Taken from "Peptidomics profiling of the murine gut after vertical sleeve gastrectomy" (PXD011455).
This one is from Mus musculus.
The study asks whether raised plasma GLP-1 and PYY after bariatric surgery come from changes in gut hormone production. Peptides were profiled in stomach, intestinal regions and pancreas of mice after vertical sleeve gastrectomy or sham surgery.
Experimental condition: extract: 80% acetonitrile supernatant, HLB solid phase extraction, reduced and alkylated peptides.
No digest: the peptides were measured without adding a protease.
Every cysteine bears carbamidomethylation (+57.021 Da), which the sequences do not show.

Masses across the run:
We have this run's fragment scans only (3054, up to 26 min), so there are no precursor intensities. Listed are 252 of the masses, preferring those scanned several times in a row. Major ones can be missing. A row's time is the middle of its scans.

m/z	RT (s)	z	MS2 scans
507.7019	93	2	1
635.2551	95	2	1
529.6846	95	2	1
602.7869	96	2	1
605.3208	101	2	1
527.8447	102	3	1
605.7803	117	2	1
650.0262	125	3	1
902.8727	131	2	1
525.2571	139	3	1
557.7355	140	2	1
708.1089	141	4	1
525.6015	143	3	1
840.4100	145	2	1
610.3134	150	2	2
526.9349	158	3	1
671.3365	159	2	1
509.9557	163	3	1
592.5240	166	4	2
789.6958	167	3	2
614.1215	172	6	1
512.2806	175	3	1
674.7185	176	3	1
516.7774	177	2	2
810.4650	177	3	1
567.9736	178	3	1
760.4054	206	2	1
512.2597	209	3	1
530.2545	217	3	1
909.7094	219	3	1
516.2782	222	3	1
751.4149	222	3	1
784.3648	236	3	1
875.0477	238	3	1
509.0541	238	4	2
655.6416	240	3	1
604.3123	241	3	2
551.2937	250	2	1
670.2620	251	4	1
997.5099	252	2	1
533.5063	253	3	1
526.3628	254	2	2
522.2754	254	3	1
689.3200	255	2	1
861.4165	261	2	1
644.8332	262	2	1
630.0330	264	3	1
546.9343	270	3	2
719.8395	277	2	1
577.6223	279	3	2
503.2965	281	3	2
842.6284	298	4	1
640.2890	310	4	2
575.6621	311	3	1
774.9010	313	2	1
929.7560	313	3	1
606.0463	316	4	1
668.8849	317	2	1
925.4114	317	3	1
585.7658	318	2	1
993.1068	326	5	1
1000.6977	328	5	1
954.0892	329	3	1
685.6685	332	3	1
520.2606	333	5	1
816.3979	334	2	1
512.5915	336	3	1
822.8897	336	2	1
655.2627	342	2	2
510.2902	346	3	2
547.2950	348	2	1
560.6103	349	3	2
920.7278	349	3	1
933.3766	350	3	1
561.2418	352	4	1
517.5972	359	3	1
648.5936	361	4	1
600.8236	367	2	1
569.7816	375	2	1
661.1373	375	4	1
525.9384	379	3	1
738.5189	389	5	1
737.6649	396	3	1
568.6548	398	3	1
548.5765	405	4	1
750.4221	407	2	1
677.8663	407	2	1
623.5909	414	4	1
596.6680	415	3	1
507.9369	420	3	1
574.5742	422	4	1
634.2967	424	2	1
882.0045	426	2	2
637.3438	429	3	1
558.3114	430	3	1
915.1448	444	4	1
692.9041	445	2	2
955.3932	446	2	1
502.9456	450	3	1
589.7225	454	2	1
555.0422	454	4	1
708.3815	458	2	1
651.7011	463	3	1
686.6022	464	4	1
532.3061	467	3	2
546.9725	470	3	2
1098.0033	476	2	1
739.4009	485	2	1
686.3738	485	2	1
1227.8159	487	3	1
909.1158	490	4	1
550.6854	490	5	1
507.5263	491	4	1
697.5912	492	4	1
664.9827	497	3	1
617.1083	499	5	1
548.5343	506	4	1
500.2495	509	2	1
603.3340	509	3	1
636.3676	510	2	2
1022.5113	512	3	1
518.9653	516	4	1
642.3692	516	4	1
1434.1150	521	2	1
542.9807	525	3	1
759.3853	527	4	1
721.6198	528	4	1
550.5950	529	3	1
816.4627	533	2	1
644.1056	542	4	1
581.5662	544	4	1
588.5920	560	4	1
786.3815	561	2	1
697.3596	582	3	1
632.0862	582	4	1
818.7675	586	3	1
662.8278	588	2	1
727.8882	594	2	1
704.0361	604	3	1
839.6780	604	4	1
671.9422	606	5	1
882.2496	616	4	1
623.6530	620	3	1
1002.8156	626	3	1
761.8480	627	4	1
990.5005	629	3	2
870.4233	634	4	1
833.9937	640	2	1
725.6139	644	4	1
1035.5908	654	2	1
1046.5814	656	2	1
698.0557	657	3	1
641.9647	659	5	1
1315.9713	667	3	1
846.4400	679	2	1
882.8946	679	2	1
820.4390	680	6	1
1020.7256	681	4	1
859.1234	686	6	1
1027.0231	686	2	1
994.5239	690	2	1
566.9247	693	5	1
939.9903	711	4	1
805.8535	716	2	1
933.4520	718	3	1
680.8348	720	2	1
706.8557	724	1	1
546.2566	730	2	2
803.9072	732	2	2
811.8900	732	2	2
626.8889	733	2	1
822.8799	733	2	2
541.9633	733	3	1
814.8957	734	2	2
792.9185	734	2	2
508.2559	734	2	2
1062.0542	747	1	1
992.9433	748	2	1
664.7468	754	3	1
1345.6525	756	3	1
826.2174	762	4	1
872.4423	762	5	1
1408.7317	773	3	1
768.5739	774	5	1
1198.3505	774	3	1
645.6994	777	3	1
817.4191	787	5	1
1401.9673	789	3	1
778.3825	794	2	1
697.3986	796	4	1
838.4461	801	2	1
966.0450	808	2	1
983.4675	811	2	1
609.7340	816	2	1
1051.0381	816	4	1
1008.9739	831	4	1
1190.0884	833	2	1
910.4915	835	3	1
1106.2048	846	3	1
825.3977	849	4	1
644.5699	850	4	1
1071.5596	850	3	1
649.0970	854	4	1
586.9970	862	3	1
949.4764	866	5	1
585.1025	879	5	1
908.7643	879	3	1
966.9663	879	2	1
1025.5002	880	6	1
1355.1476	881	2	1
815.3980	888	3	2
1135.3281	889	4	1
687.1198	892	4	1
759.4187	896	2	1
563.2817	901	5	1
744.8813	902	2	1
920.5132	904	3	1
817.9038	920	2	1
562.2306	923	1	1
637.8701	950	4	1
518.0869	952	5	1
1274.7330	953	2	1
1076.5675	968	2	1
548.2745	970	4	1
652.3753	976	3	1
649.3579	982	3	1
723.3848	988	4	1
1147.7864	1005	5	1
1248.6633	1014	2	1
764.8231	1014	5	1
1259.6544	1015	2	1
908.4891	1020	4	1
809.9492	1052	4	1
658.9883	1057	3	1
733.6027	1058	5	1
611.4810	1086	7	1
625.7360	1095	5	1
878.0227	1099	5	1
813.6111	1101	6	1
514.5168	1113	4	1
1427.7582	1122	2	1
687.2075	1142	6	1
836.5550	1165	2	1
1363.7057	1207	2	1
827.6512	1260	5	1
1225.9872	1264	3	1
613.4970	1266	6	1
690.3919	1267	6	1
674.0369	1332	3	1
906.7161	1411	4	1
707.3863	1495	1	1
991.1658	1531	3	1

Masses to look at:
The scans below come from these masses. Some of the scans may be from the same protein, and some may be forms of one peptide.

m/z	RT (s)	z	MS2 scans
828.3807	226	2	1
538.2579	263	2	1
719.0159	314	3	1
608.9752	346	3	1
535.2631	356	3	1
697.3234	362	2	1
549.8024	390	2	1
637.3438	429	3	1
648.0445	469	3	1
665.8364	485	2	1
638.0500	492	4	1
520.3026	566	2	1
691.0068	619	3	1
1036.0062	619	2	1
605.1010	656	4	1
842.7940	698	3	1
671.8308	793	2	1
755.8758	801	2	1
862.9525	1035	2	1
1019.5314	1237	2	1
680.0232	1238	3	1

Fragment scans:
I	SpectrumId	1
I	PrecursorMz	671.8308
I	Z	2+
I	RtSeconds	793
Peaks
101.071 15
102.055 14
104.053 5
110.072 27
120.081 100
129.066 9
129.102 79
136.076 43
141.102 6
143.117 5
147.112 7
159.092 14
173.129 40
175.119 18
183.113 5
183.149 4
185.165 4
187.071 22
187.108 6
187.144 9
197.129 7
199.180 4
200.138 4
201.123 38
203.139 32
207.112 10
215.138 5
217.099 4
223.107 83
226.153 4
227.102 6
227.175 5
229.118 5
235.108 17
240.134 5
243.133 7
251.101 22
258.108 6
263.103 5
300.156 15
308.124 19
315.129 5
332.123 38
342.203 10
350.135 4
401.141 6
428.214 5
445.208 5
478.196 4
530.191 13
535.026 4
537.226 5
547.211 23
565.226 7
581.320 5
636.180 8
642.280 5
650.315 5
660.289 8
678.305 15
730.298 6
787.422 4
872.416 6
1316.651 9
Likeliest peptide: SYGAGELLDFSLA
Assignment confidence: probable
Peak annotations: 102.06 = imm E, 120.08 = imm F, 136.08 = imm Y, 203.14 = y2, 223.11 = a2, 251.10 = b2, 258.11 = internal AGE, 300.16 = internal GEL, 308.12 = b3, 315.13 = internal GAGE, 332.12 = internal DFS-H2O, 342.20 = internal LLD, 350.14 = internal DFS, 537.23 = a6, 547.21 = b6-H2O, 565.23 = b6, 650.32 = a7, 660.29 = b7-H2O, 678.31 = b7

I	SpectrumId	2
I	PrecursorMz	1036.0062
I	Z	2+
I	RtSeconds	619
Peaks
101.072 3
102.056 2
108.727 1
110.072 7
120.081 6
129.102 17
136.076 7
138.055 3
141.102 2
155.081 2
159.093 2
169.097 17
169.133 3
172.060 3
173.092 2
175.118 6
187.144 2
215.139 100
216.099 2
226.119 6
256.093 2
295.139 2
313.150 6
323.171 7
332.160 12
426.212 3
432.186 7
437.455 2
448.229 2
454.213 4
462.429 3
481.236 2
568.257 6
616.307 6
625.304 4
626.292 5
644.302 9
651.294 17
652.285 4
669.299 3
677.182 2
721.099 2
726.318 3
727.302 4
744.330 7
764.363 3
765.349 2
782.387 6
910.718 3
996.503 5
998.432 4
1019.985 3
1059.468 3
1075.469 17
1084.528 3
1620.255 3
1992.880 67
Likeliest peptide: PAYPAGSPGYNPPQMNTLPV
Assignment confidence: probable
Peak annotations: 101.07 = imm Q, 136.08 = imm Y, 141.10 = a2, 169.10 = b2, 215.14 = y2, 216.10 = internal AGS, 226.12 = internal PAG, 313.15 = internal PAGS, 323.17 = internal PPQ, 332.16 = b3, 432.19 = internal PGYN, 454.21 = internal PPQM, 568.26 = internal PPQMN, 616.31 = a7, 626.29 = b7-H2O, 644.30 = b7, 669.30 = internal PPQMNT

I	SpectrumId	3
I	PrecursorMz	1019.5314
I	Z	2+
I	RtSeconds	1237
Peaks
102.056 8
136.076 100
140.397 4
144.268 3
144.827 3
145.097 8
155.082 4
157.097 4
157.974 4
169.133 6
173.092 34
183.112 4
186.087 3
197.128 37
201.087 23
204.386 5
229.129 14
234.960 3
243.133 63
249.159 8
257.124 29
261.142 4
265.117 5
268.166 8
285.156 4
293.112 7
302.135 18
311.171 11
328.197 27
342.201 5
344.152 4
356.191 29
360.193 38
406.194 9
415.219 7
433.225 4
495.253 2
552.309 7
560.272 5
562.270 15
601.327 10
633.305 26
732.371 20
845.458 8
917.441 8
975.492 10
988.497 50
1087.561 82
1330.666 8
Likeliest peptide: VGAGAPVYMAAVLEYLTAEI
Assignment confidence: probable
Peak annotations: 102.06 = imm E, 136.08 = imm Y, 145.10 = internal TA-CO, 155.08 = internal TA-H2O, 157.10 = b2, 169.13 = internal PV-CO, 173.09 = internal TA, 186.09 = internal GAG, 197.13 = internal PV, 201.09 = internal AE, 243.13 = y2-H2O, 257.12 = internal GAGA, 261.14 = y2, 265.12 = internal EY-CO, 268.17 = internal APV, 285.16 = b4, 293.11 = internal EY, 302.14 = internal TAE, 328.20 = a5, 342.20 = internal VLE, 356.19 = b5, 360.19 = internal PVY, 406.19 = internal LEY, 415.22 = y4-H2O, 433.23 = y4, 552.31 = b7, 562.27 = internal PVYMA, 633.31 = internal PVYMAA, 917.44 = b10, 988.50 = b11, 1087.56 = b12

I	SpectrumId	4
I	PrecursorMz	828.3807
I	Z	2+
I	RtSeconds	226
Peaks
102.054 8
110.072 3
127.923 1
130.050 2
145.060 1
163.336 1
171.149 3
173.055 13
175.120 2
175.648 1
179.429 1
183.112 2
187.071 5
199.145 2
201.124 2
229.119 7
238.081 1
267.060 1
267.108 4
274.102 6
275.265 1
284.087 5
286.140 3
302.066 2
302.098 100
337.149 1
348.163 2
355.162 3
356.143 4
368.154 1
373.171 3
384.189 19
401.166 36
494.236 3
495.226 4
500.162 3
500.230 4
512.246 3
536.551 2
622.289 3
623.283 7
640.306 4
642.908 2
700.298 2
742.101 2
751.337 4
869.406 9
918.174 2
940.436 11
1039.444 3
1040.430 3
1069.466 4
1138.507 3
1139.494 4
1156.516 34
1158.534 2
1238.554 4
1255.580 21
Likeliest peptide: DGEVVSEATQQQHEV
Assignment confidence: secure
Peak annotations: 102.05 = imm E, 110.07 = imm H, 145.06 = a2, 171.15 = internal VV-CO, 173.06 = b2, 187.07 = internal GE, 199.15 = internal VV, 229.12 = y2-H2O, 267.11 = internal HE, 274.10 = a3, 284.09 = b3-H2O, 286.14 = internal GEV, 302.10 = b3, 373.17 = a4, 384.19 = y3, 401.17 = b4, 494.24 = y4-H2O, 495.23 = y4-NH3, 500.23 = b5, 512.25 = y4, 622.29 = y5-H2O, 623.28 = y5-NH3, 640.31 = y5, 751.34 = y6-NH3, 869.41 = y7, 940.44 = y8, 1138.51 = y10-H2O, 1139.49 = y10-NH3, 1156.52 = y10, 1238.55 = y11-NH3, 1255.58 = y11

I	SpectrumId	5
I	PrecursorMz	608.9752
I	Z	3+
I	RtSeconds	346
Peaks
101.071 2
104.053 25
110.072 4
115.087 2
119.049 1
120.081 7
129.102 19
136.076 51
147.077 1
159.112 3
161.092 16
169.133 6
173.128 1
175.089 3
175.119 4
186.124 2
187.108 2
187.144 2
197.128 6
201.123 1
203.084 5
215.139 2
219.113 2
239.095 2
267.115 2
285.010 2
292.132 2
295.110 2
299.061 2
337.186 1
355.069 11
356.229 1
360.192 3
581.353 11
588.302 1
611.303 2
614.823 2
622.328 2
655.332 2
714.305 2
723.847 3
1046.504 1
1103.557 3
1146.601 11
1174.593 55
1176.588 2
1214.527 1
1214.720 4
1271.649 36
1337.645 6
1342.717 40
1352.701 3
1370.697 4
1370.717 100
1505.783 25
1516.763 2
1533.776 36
Likeliest peptide: KGNYAERVGAGAPVYMAA
Assignment confidence: probable
Peak annotations: 104.05 = imm M, 136.08 = imm Y, 161.09 = y2, 169.13 = internal PV-CO, 175.09 = internal MA-CO, 186.12 = b2, 197.13 = internal PV, 203.08 = internal MA, 267.12 = internal YM-CO, 292.13 = y3, 295.11 = internal YM, 360.19 = internal PVY, 1103.56 = b11, 1146.60 = a12, 1174.59 = b12, 1271.65 = b13, 1342.72 = a14, 1352.70 = b14-H2O, 1370.72 = b14, 1505.78 = a15, 1516.76 = b15-NH3, 1533.78 = b15

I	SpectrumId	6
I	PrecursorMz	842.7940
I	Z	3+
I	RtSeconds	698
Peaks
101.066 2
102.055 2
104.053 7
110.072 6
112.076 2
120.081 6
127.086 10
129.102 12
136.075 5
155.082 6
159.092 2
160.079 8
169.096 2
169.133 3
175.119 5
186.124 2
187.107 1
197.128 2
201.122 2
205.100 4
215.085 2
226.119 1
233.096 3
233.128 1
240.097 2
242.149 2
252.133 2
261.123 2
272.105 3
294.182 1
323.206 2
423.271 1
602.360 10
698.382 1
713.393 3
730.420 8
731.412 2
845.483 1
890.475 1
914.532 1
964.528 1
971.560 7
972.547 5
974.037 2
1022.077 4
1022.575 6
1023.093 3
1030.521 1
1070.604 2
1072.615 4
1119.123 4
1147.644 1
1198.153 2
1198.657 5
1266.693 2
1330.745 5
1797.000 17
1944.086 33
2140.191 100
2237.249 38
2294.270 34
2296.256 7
Likeliest peptide: MTGPPVFNPRVPYVGALQGGLTVR
Assignment confidence: secure
Peak annotations: 104.05 = imm M, 120.08 = imm F, 127.09 = internal GP-CO, 136.08 = imm Y, 155.08 = internal GP, 169.13 = internal PV-CO, 175.12 = y1, 197.13 = internal PV, 201.12 = internal TV, 205.10 = a2, 215.09 = b2-H2O, 233.10 = b2, 233.13 = internal PY-CO, 242.15 = internal LQ, 252.13 = internal GPP, 261.12 = internal PY, 272.11 = b3-H2O, 294.18 = internal PPV, 602.36 = y6, 713.39 = y7-NH3, 730.42 = y7, 890.48 = b17-NH3²⁺, 914.53 = y9, 971.56 = y10, 972.55 = y18²⁺, 1022.08 = y19²⁺, 1022.58 = y19²⁺ 13C, 1070.60 = y20²⁺, 1119.12 = y21²⁺, 1147.64 = y22²⁺, 1198.15 = y23²⁺, 1330.75 = y13, 1797.00 = y17, 1944.09 = y18, 2140.19 = y20, 2237.25 = y21, 2294.27 = y22

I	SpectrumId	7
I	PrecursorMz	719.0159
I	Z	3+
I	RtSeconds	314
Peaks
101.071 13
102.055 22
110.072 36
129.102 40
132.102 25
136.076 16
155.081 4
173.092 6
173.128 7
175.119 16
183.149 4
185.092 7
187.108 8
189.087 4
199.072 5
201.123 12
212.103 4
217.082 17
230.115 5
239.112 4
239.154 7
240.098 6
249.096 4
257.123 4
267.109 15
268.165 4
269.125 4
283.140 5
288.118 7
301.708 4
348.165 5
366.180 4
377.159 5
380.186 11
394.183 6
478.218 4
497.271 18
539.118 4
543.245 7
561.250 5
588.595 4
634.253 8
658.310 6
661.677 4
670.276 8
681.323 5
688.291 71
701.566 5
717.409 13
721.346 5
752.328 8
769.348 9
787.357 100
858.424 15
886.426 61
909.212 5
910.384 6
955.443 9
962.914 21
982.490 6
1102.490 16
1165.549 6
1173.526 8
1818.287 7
Likeliest peptide: ETRDGEVVSEATQQQHEVL
Assignment confidence: probable
Peak annotations: 101.07 = imm Q, 102.06 = a1, 110.07 = imm H, 132.10 = y1, 155.08 = internal AT-H2O, 173.09 = internal AT, 187.11 = internal VS, 189.09 = internal SE-CO, 199.07 = internal SE-H2O, 212.10 = internal TQ-H2O, 217.08 = internal SE, 230.12 = internal TQ, 239.11 = internal HE-CO, 249.10 = internal HE-H2O, 257.12 = internal QQ, 267.11 = internal HE, 288.12 = internal SEA, 394.18 = b7²⁺, 497.27 = y4, 543.25 = b10-NH3²⁺, 670.28 = b6-H2O, 688.29 = b6, 769.35 = b7-H2O, 787.36 = b7, 886.43 = b8, 955.44 = b9-H2O, 982.49 = y8, 1102.49 = b10, 1165.55 = y10-NH3

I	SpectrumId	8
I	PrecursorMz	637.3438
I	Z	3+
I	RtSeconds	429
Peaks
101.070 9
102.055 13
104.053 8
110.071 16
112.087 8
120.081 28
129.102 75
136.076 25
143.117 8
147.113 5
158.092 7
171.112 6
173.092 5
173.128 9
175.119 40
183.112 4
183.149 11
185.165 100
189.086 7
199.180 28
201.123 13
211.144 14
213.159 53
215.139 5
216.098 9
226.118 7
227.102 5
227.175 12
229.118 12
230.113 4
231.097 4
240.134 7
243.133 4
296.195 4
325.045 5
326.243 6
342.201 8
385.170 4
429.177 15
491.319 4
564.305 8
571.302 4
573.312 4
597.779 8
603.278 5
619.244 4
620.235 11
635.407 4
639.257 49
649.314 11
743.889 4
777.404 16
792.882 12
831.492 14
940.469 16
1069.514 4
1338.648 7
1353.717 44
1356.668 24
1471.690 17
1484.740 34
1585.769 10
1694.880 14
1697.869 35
Likeliest peptide: IVLLDSSLEYKKGESQT
Assignment confidence: secure
Peak annotations: 101.07 = imm Q, 102.06 = y1-H2O, 136.08 = imm Y, 185.17 = a2, 213.16 = b2, 230.11 = y2-H2O, 231.10 = y2-NH3, 326.24 = b3, 342.20 = internal LLD, 649.31 = y6, 777.40 = y7, 792.88 = y14²⁺, 940.47 = y8, 1069.51 = y9, 1338.65 = y12-H2O, 1356.67 = y12, 1471.69 = y13, 1697.87 = y15

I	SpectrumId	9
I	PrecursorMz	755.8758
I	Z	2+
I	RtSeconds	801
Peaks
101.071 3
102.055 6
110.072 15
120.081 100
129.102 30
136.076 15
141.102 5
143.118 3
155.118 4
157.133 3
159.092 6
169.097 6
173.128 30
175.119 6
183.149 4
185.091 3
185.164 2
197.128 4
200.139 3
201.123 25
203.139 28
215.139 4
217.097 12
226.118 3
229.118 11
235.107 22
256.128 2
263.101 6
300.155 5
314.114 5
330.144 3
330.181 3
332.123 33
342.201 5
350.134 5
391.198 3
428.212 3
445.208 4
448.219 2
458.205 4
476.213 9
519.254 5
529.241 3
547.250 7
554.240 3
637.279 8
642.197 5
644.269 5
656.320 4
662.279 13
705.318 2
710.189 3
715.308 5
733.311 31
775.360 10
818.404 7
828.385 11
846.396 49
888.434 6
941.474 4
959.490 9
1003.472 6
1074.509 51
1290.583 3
Against scan 1, the neutral mass is about 168.09 Da heavier. Shared peaks include scan 1's y2. Shifted by that mass: that scan's b3 to 476.21 (b5 here), b6 to 733.31 (b8 here), b7 to 846.40 (b9 here).
Likeliest peptide: APSYGAGELLDFSLA
Assignment confidence: secure
Peak annotations: 102.06 = imm E, 120.08 = imm F, 136.08 = imm Y, 141.10 = a2, 169.10 = b2, 173.13 = internal SL-CO, 185.09 = internal PS, 201.12 = internal SL, 203.14 = y2, 217.10 = internal FS-H2O, 229.12 = internal LD, 235.11 = internal FS, 256.13 = b3, 263.10 = internal DF, 300.16 = internal GEL, 332.12 = internal DFS-H2O, 342.20 = internal LLD, 350.13 = internal DFS, 448.22 = a5, 458.21 = b5-H2O, 476.21 = b5, 519.25 = a6, 529.24 = b6-H2O, 547.25 = b6, 705.32 = a8, 715.31 = b8-H2O, 733.31 = b8, 818.40 = a9, 828.39 = b9-H2O, 846.40 = b9, 941.47 = b10-H2O, 959.49 = b10, 1074.51 = b11, 1290.58 = b13-H2O

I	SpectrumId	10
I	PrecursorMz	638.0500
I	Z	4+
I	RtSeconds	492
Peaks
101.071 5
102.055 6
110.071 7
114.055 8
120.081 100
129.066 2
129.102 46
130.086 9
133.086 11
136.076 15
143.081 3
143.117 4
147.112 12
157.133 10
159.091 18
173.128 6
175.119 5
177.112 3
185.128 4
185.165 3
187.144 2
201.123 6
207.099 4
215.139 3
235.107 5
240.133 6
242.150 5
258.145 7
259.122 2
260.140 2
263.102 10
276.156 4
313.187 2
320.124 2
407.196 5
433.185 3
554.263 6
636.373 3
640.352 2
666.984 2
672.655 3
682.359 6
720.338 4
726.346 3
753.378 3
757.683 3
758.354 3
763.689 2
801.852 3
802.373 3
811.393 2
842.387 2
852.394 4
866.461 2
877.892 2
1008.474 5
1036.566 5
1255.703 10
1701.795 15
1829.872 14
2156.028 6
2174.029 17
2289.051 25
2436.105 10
Likeliest peptide: [Acetyl]-AFDGTWKVDRNENYEKFMEK
Assignment confidence: secure
Peak annotations: 102.06 = imm E, 114.06 = b1, 120.08 = imm F, 129.10 = y1-H2O, 130.09 = y1-NH3, 136.08 = imm Y, 147.11 = y1, 159.09 = imm W, 235.11 = internal FD-CO, 258.15 = y2-H2O, 263.10 = internal FD, 276.16 = y2, 320.12 = internal FDG, 407.20 = y3, 554.26 = y4, 672.66 = y15³⁺, 682.36 = y5, 763.69 = y18³⁺, 801.85 = y12²⁺, 811.39 = y6, 842.39 = y13-H2O²⁺, 1008.47 = y15²⁺, 1701.80 = y13, 1829.87 = y14, 2156.03 = y17-H2O, 2174.03 = y17, 2289.05 = y18, 2436.11 = y19

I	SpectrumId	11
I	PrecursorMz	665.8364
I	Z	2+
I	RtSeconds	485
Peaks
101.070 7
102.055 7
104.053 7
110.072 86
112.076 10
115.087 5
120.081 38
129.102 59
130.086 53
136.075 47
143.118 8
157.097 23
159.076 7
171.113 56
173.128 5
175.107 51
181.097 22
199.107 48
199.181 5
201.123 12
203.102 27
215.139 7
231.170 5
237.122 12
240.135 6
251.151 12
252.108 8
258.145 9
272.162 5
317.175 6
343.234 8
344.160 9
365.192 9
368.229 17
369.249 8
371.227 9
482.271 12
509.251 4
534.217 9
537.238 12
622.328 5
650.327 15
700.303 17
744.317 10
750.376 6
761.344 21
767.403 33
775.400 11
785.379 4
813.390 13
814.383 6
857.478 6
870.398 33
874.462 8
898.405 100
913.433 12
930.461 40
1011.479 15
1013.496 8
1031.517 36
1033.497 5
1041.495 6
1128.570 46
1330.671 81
Likeliest peptide: TTPTYGDLNHLV
Assignment confidence: secure
Peak annotations: 110.07 = imm H, 136.08 = imm Y, 175.11 = a2, 203.10 = b2, 231.17 = y2, 272.16 = a3, 365.19 = internal LNH, 368.23 = y3, 482.27 = y4, 534.22 = internal PTYGD, 750.38 = y7-NH3, 767.40 = y7, 913.43 = y8-NH3, 930.46 = y8, 1013.50 = y9-H2O, 1031.52 = y9, 1128.57 = y10

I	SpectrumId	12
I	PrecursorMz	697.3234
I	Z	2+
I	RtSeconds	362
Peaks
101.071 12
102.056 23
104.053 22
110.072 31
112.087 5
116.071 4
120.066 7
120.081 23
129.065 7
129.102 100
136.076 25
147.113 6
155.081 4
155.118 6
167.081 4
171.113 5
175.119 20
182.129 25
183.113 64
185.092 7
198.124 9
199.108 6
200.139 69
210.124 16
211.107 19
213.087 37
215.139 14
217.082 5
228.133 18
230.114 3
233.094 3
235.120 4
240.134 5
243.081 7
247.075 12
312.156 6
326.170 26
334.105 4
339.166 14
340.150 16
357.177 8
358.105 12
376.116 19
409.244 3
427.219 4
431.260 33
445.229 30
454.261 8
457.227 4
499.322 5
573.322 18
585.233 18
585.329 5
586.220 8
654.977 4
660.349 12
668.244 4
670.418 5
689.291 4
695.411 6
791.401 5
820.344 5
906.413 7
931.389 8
Likeliest peptide: QVEMDMSKPDLT
Assignment confidence: secure
Peak annotations: 101.07 = a1, 102.06 = y1-H2O, 104.05 = imm M, 120.07 = y1, 200.14 = a2, 210.12 = b2-H2O, 211.11 = b2-NH3, 215.14 = y2-H2O, 228.13 = b2, 326.17 = internal PDL, 334.11 = internal DMS, 339.17 = b3-H2O, 340.15 = b3-NH3, 357.18 = b3, 358.11 = internal EMD-H2O, 376.12 = internal EMD, 427.22 = y4-H2O, 445.23 = y4, 454.26 = internal KPDL, 573.32 = y5, 585.23 = b5-H2O, 586.22 = b5-NH3, 660.35 = y6, 791.40 = y7, 906.41 = y8, 931.39 = b8-H2O

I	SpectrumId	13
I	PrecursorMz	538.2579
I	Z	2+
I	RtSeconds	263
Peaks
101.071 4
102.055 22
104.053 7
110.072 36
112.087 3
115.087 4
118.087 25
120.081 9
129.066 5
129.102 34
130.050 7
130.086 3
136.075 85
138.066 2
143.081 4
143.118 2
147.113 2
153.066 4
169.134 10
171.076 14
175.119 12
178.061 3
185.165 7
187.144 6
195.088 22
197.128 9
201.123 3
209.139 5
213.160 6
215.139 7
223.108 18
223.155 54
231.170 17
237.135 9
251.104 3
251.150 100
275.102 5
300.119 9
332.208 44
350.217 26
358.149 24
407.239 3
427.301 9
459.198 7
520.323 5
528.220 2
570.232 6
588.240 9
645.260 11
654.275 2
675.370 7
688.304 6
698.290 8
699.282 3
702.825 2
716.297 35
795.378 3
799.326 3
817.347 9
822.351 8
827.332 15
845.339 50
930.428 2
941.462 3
Likeliest peptide: GHYTEGAELV
Assignment confidence: secure
Peak annotations: 102.06 = imm E, 110.07 = imm H, 118.09 = y1, 136.08 = imm Y, 195.09 = b2, 213.16 = y2-H2O, 231.17 = y2, 358.15 = b3, 459.20 = b4, 570.23 = b5-H2O, 588.24 = b5, 645.26 = b6, 688.30 = a7, 698.29 = b7-H2O, 716.30 = b7, 817.35 = a8, 827.33 = b8-H2O, 845.34 = b8

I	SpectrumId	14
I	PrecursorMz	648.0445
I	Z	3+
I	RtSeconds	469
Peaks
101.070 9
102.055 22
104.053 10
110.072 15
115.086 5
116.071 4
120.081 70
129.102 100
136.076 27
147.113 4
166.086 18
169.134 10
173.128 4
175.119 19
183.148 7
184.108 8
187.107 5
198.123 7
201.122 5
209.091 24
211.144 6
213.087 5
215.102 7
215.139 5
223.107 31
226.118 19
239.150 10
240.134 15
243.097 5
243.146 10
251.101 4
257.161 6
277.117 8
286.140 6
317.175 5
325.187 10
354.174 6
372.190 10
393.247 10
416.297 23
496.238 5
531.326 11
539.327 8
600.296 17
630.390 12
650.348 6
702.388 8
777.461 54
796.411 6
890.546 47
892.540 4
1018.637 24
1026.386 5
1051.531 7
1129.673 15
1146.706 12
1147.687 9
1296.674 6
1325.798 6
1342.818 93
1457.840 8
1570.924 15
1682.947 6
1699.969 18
Likeliest peptide: NKELDPVQKLFVDKIR
Assignment confidence: secure
Peak annotations: 101.07 = imm Q, 102.06 = imm E, 120.08 = imm F, 175.12 = y1, 187.11 = internal VD-CO, 213.09 = internal DP, 215.10 = internal VD, 226.12 = b2-NH3, 243.15 = b2, 257.16 = y4-H2O²⁺, 325.19 = internal PVQ, 354.17 = b3-H2O, 372.19 = b3, 416.30 = y3, 531.33 = y4, 600.30 = b5, 630.39 = y5, 777.46 = y6, 796.41 = b7, 890.55 = y7, 1018.64 = y8, 1129.67 = y9-NH3, 1146.71 = y9, 1325.80 = y11-NH3, 1342.82 = y11, 1457.84 = y12, 1570.92 = y13, 1682.95 = y14-NH3, 1699.97 = y14

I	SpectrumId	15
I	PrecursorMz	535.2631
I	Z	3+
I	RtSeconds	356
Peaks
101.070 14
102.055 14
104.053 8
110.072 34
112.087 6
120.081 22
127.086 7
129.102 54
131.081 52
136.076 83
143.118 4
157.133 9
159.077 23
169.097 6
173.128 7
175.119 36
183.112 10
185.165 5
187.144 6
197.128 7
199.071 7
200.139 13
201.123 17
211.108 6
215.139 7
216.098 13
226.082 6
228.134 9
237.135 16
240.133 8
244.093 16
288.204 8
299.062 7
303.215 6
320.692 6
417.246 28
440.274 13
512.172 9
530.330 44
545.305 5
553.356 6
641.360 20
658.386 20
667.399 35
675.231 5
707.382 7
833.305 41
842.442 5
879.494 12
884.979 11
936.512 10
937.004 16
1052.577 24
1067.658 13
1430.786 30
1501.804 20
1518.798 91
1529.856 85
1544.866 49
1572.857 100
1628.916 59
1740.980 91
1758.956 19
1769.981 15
Likeliest peptide: GTYHGDSDLQLERI
Assignment confidence: probable
Peak annotations: 101.07 = imm Q, 102.06 = imm E, 110.07 = imm H, 112.09 = imm R-NH3, 131.08 = a2, 136.08 = imm Y, 159.08 = b2, 288.20 = y2, 320.69 = y5-H2O²⁺, 417.25 = y3, 530.33 = y4, 641.36 = y5-NH3, 658.39 = y5, 833.31 = b8

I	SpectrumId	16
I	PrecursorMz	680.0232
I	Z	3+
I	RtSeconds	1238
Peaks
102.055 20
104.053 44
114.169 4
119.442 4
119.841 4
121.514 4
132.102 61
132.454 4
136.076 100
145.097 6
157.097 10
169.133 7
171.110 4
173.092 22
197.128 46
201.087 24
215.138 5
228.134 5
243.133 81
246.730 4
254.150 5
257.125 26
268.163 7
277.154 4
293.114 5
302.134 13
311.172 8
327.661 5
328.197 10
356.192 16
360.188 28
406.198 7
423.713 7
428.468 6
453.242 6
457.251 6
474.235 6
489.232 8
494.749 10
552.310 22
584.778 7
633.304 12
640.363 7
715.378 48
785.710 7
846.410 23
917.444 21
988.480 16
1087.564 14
Same neutral mass as scan 3, in a different charge state and at about the same time. Shared peaks include scan 3's b2, b5, b7, b10, b11 and b12.
Likeliest peptide: VGAGAPVYMAAVLEYLTAEI
Assignment confidence: secure
Peak annotations: 102.06 = imm E, 104.05 = imm M, 132.10 = y1, 136.08 = imm Y, 145.10 = internal TA-CO, 157.10 = b2, 169.13 = internal PV-CO, 173.09 = internal TA, 197.13 = internal PV, 201.09 = internal AE, 215.14 = internal LT, 228.13 = b3, 243.13 = y2-H2O, 257.13 = internal GAGA, 268.16 = internal APV, 277.15 = internal YL, 293.11 = internal EY, 302.13 = internal TAE, 328.20 = a5, 356.19 = b5, 360.19 = internal PVY, 406.20 = internal LEY, 453.24 = b6, 552.31 = b7, 633.30 = internal PVYMAA, 715.38 = b8, 846.41 = b9, 917.44 = b10, 988.48 = b11, 1087.56 = b12

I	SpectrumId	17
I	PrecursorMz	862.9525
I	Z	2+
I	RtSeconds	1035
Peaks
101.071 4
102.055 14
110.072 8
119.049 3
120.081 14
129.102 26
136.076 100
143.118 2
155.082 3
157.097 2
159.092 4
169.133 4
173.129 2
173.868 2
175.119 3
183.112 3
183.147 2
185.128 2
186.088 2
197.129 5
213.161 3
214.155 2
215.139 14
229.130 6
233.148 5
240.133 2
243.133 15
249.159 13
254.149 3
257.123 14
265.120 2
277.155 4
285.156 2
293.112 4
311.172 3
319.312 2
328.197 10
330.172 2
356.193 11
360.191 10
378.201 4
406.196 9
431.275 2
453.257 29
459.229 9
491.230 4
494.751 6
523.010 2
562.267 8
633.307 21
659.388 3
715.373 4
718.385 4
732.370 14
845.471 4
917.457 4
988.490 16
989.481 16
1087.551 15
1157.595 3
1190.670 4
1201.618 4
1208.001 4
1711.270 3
Relative to scan 16, this peptide measures about 313.16 Da lighter. Recurring here: that scan's b2, b5, b8, b10, b11 and b12.
Likeliest peptide: VGAGAPVYMAAVLEYLT
Assignment confidence: secure
Peak annotations: 102.06 = y1-H2O, 129.10 = a2, 136.08 = imm Y, 157.10 = b2, 169.13 = internal PV-CO, 186.09 = internal GAG, 197.13 = internal PV, 213.16 = internal VL, 215.14 = y2-H2O, 233.15 = y2, 243.13 = internal LE, 249.16 = internal YL-CO, 257.12 = internal GAGA, 265.12 = internal EY-CO, 277.16 = internal YL, 285.16 = b4, 293.11 = internal EY, 328.20 = a5, 356.19 = b5, 360.19 = internal PVY, 378.20 = y3-H2O, 406.20 = internal LEY, 491.23 = internal PVYM, 562.27 = internal PVYMA, 633.31 = internal PVYMAA, 715.37 = b8, 917.46 = b10, 988.49 = b11, 1087.55 = b12

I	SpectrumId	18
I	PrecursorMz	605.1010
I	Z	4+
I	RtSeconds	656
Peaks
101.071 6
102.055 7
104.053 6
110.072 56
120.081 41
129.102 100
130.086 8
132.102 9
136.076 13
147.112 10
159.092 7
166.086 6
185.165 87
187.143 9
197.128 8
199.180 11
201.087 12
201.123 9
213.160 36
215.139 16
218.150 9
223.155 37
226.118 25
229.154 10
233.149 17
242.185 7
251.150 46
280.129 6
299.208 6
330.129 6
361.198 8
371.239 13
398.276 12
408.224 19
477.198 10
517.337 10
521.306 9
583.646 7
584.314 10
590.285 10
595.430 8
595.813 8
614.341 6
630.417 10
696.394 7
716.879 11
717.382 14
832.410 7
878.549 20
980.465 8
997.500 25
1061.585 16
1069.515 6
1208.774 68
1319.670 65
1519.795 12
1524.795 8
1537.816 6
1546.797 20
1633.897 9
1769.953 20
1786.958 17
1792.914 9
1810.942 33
Likeliest peptide: HLQLAIRNDEELNKLLGKVTI
Assignment confidence: secure
Peak annotations: 101.07 = imm Q, 102.06 = imm E, 110.07 = imm H, 132.10 = y1, 215.14 = y2-H2O, 223.16 = a2, 233.15 = y2, 251.15 = b2, 299.21 = internal LGK, 361.20 = b3-H2O, 398.28 = internal LGKV, 517.34 = y5, 595.81 = b10²⁺, 630.42 = y6, 716.88 = b12²⁺, 717.38 = b12²⁺ 13C, 1061.59 = b9, 1319.67 = b11, 1546.80 = b13, 1769.95 = b15-H2O

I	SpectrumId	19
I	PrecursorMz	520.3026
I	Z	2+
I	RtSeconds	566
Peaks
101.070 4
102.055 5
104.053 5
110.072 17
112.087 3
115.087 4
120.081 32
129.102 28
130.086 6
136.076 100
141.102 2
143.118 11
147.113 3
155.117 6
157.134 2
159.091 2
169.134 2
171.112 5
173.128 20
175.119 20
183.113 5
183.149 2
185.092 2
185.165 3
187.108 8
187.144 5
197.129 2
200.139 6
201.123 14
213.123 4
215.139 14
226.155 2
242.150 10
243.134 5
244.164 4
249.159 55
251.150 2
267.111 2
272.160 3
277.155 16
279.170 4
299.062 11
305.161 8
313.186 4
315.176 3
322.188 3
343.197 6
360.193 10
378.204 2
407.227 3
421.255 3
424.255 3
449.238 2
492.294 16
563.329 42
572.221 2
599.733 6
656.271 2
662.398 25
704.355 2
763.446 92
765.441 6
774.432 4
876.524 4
Likeliest peptide: YLTVAAVFR
Assignment confidence: secure
Peak annotations: 112.09 = imm R-NH3, 120.08 = imm F, 136.08 = imm Y, 143.12 = internal VA-CO, 171.11 = internal VA, 173.13 = internal TV-CO, 175.12 = y1, 183.11 = internal TV-H2O, 187.14 = internal LT-CO, 197.13 = internal LT-H2O, 201.12 = internal TV, 215.14 = internal LT, 242.15 = internal VAA, 249.16 = a2, 272.16 = internal TVA, 277.16 = b2, 305.16 = y2-NH3, 322.19 = y2, 343.20 = internal TVAA, 360.19 = b3-H2O, 378.20 = b3, 421.26 = y3, 492.29 = y4, 563.33 = y5, 662.40 = y6, 763.45 = y7, 876.52 = y8

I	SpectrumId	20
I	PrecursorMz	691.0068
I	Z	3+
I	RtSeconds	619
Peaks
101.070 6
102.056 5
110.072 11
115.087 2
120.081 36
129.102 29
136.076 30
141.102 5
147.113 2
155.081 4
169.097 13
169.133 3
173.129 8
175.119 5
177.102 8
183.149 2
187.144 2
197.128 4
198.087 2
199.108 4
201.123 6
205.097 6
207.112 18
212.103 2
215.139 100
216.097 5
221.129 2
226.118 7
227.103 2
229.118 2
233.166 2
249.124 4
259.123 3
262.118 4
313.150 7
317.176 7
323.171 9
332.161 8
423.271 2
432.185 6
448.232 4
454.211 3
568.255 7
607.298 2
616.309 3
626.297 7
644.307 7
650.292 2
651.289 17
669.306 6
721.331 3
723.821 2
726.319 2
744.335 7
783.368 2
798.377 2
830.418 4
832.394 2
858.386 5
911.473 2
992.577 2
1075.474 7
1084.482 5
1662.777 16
The same neutral mass as scan 2, at another charge and at about the same time. Recurring here: scan 2's b2, b3, b7 and y2.
Likeliest peptide: PAYPAGSPGYNPPQMNTLPV
Assignment confidence: probable
Peak annotations: 101.07 = imm Q, 136.08 = imm Y, 141.10 = a2, 169.10 = b2, 197.13 = y2-H2O, 198.09 = internal AGS-H2O, 215.14 = y2, 216.10 = internal AGS, 226.12 = internal PAG, 313.15 = internal PAGS, 323.17 = internal PPQ, 332.16 = b3, 432.19 = internal PGYN, 454.21 = internal PPQM, 568.26 = internal PPQMN, 616.31 = a7, 626.30 = b7-H2O, 644.31 = b7, 669.31 = internal PPQMNT, 798.38 = b9, 1075.47 = b11

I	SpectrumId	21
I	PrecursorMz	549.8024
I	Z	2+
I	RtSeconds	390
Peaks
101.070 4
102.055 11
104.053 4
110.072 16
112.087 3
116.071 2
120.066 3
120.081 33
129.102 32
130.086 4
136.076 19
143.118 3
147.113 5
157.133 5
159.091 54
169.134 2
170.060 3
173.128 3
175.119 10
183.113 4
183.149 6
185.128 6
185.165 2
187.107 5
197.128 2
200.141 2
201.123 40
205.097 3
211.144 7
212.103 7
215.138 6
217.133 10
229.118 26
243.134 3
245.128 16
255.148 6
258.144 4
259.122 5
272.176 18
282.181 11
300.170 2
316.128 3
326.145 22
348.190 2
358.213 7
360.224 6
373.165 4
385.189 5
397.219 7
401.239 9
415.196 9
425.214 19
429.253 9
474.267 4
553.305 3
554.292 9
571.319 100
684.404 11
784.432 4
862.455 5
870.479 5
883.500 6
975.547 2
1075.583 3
Likeliest peptide: VEWIPNNVK
Assignment confidence: probable
Peak annotations: 102.06 = imm E, 129.10 = y1-H2O, 130.09 = y1-NH3, 147.11 = y1, 159.09 = imm W, 183.15 = internal IP-CO, 201.12 = a2, 211.14 = internal IP, 212.10 = internal PN, 229.12 = b2, 272.18 = internal WI-CO, 300.17 = internal WI, 316.13 = internal EW, 326.15 = internal PNN, 360.22 = y3, 415.20 = b3, 425.21 = internal PNNV, 474.27 = y4, 554.29 = y5-NH3, 571.32 = y5, 684.40 = y6, 870.48 = y7

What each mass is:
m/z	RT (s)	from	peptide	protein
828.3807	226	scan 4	DGEVVSEATQQQHEV	Des
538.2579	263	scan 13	GHYTEGAELV	Tubb4b (or a close relative)
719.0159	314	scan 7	ETRDGEVVSEATQQQHEVL	Des
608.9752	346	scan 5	KGNYAERVGAGAPVYMAA	Hist2h2aa1 (or a close relative)
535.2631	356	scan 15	GTYHGDSDLQLERI	Tubb4b (or a close relative)
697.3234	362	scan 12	QVEMDMSKPDLT	Des
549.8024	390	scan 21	VEWIPNNVK	Tubb4b (or a close relative)
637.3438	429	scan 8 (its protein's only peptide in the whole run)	IVLLDSSLEYKKGESQT	Cct3 (rests on one peptide)
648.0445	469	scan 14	NKELDPVQKLFVDKIR	Atp5pf
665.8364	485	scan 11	TTPTYGDLNHLV	Tubb4b (or a close relative)
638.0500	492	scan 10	[Acetyl]-AFDGTWKVDRNENYEKFMEK	Fabp2
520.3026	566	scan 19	YLTVAAVFR	Tubb4b (or a close relative)
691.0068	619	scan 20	PAYPAGSPGYNPPQMNTLPV	Lgals4
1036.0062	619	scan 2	PAYPAGSPGYNPPQMNTLPV	Lgals4
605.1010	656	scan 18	HLQLAIRNDEELNKLLGKVTI	Hist2h2aa1 (or a close relative)
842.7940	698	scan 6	MTGPPVFNPRVPYVGALQGGLTVR	Lgals4
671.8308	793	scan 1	SYGAGELLDFSLA	Des
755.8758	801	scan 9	APSYGAGELLDFSLA	Des
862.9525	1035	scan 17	VGAGAPVYMAAVLEYLT	Hist2h2aa1 (or a close relative)
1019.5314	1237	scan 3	VGAGAPVYMAAVLEYLTAEI	Hist2h2aa1 (or a close relative)
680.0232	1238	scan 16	VGAGAPVYMAAVLEYLTAEI	Hist2h2aa1 (or a close relative)

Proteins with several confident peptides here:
- Scans 1, 4, 7, 9 and 12: 5 peptides of Desmin (Des, P31001). These scans cover residues 79-93, 259-270 and 451-469 of its 469 residues.
- Scans 2, 6 and 20: 2 peptides of Galectin-4 (Lgals4, Q8K419). These scans cover residues 166-209 of its 326 residues.
- Scans 3, 5, 16, 17 and 18: 4 peptides of Histone H2A type 2-A (Hist2h2aa1, Q6GSS7). These scans cover residues 37-63 and 83-103 of its 130 residues. Each could also come from a close relative.
- Scans 11, 13, 15, 19 and 21: 5 peptides of Tubulin beta-4B chain (Tubb4b, P68372). These scans cover residues 34-47, 104-113, 218-229, 310-318 and 342-350 of its 445 residues. Each could also come from a close relative.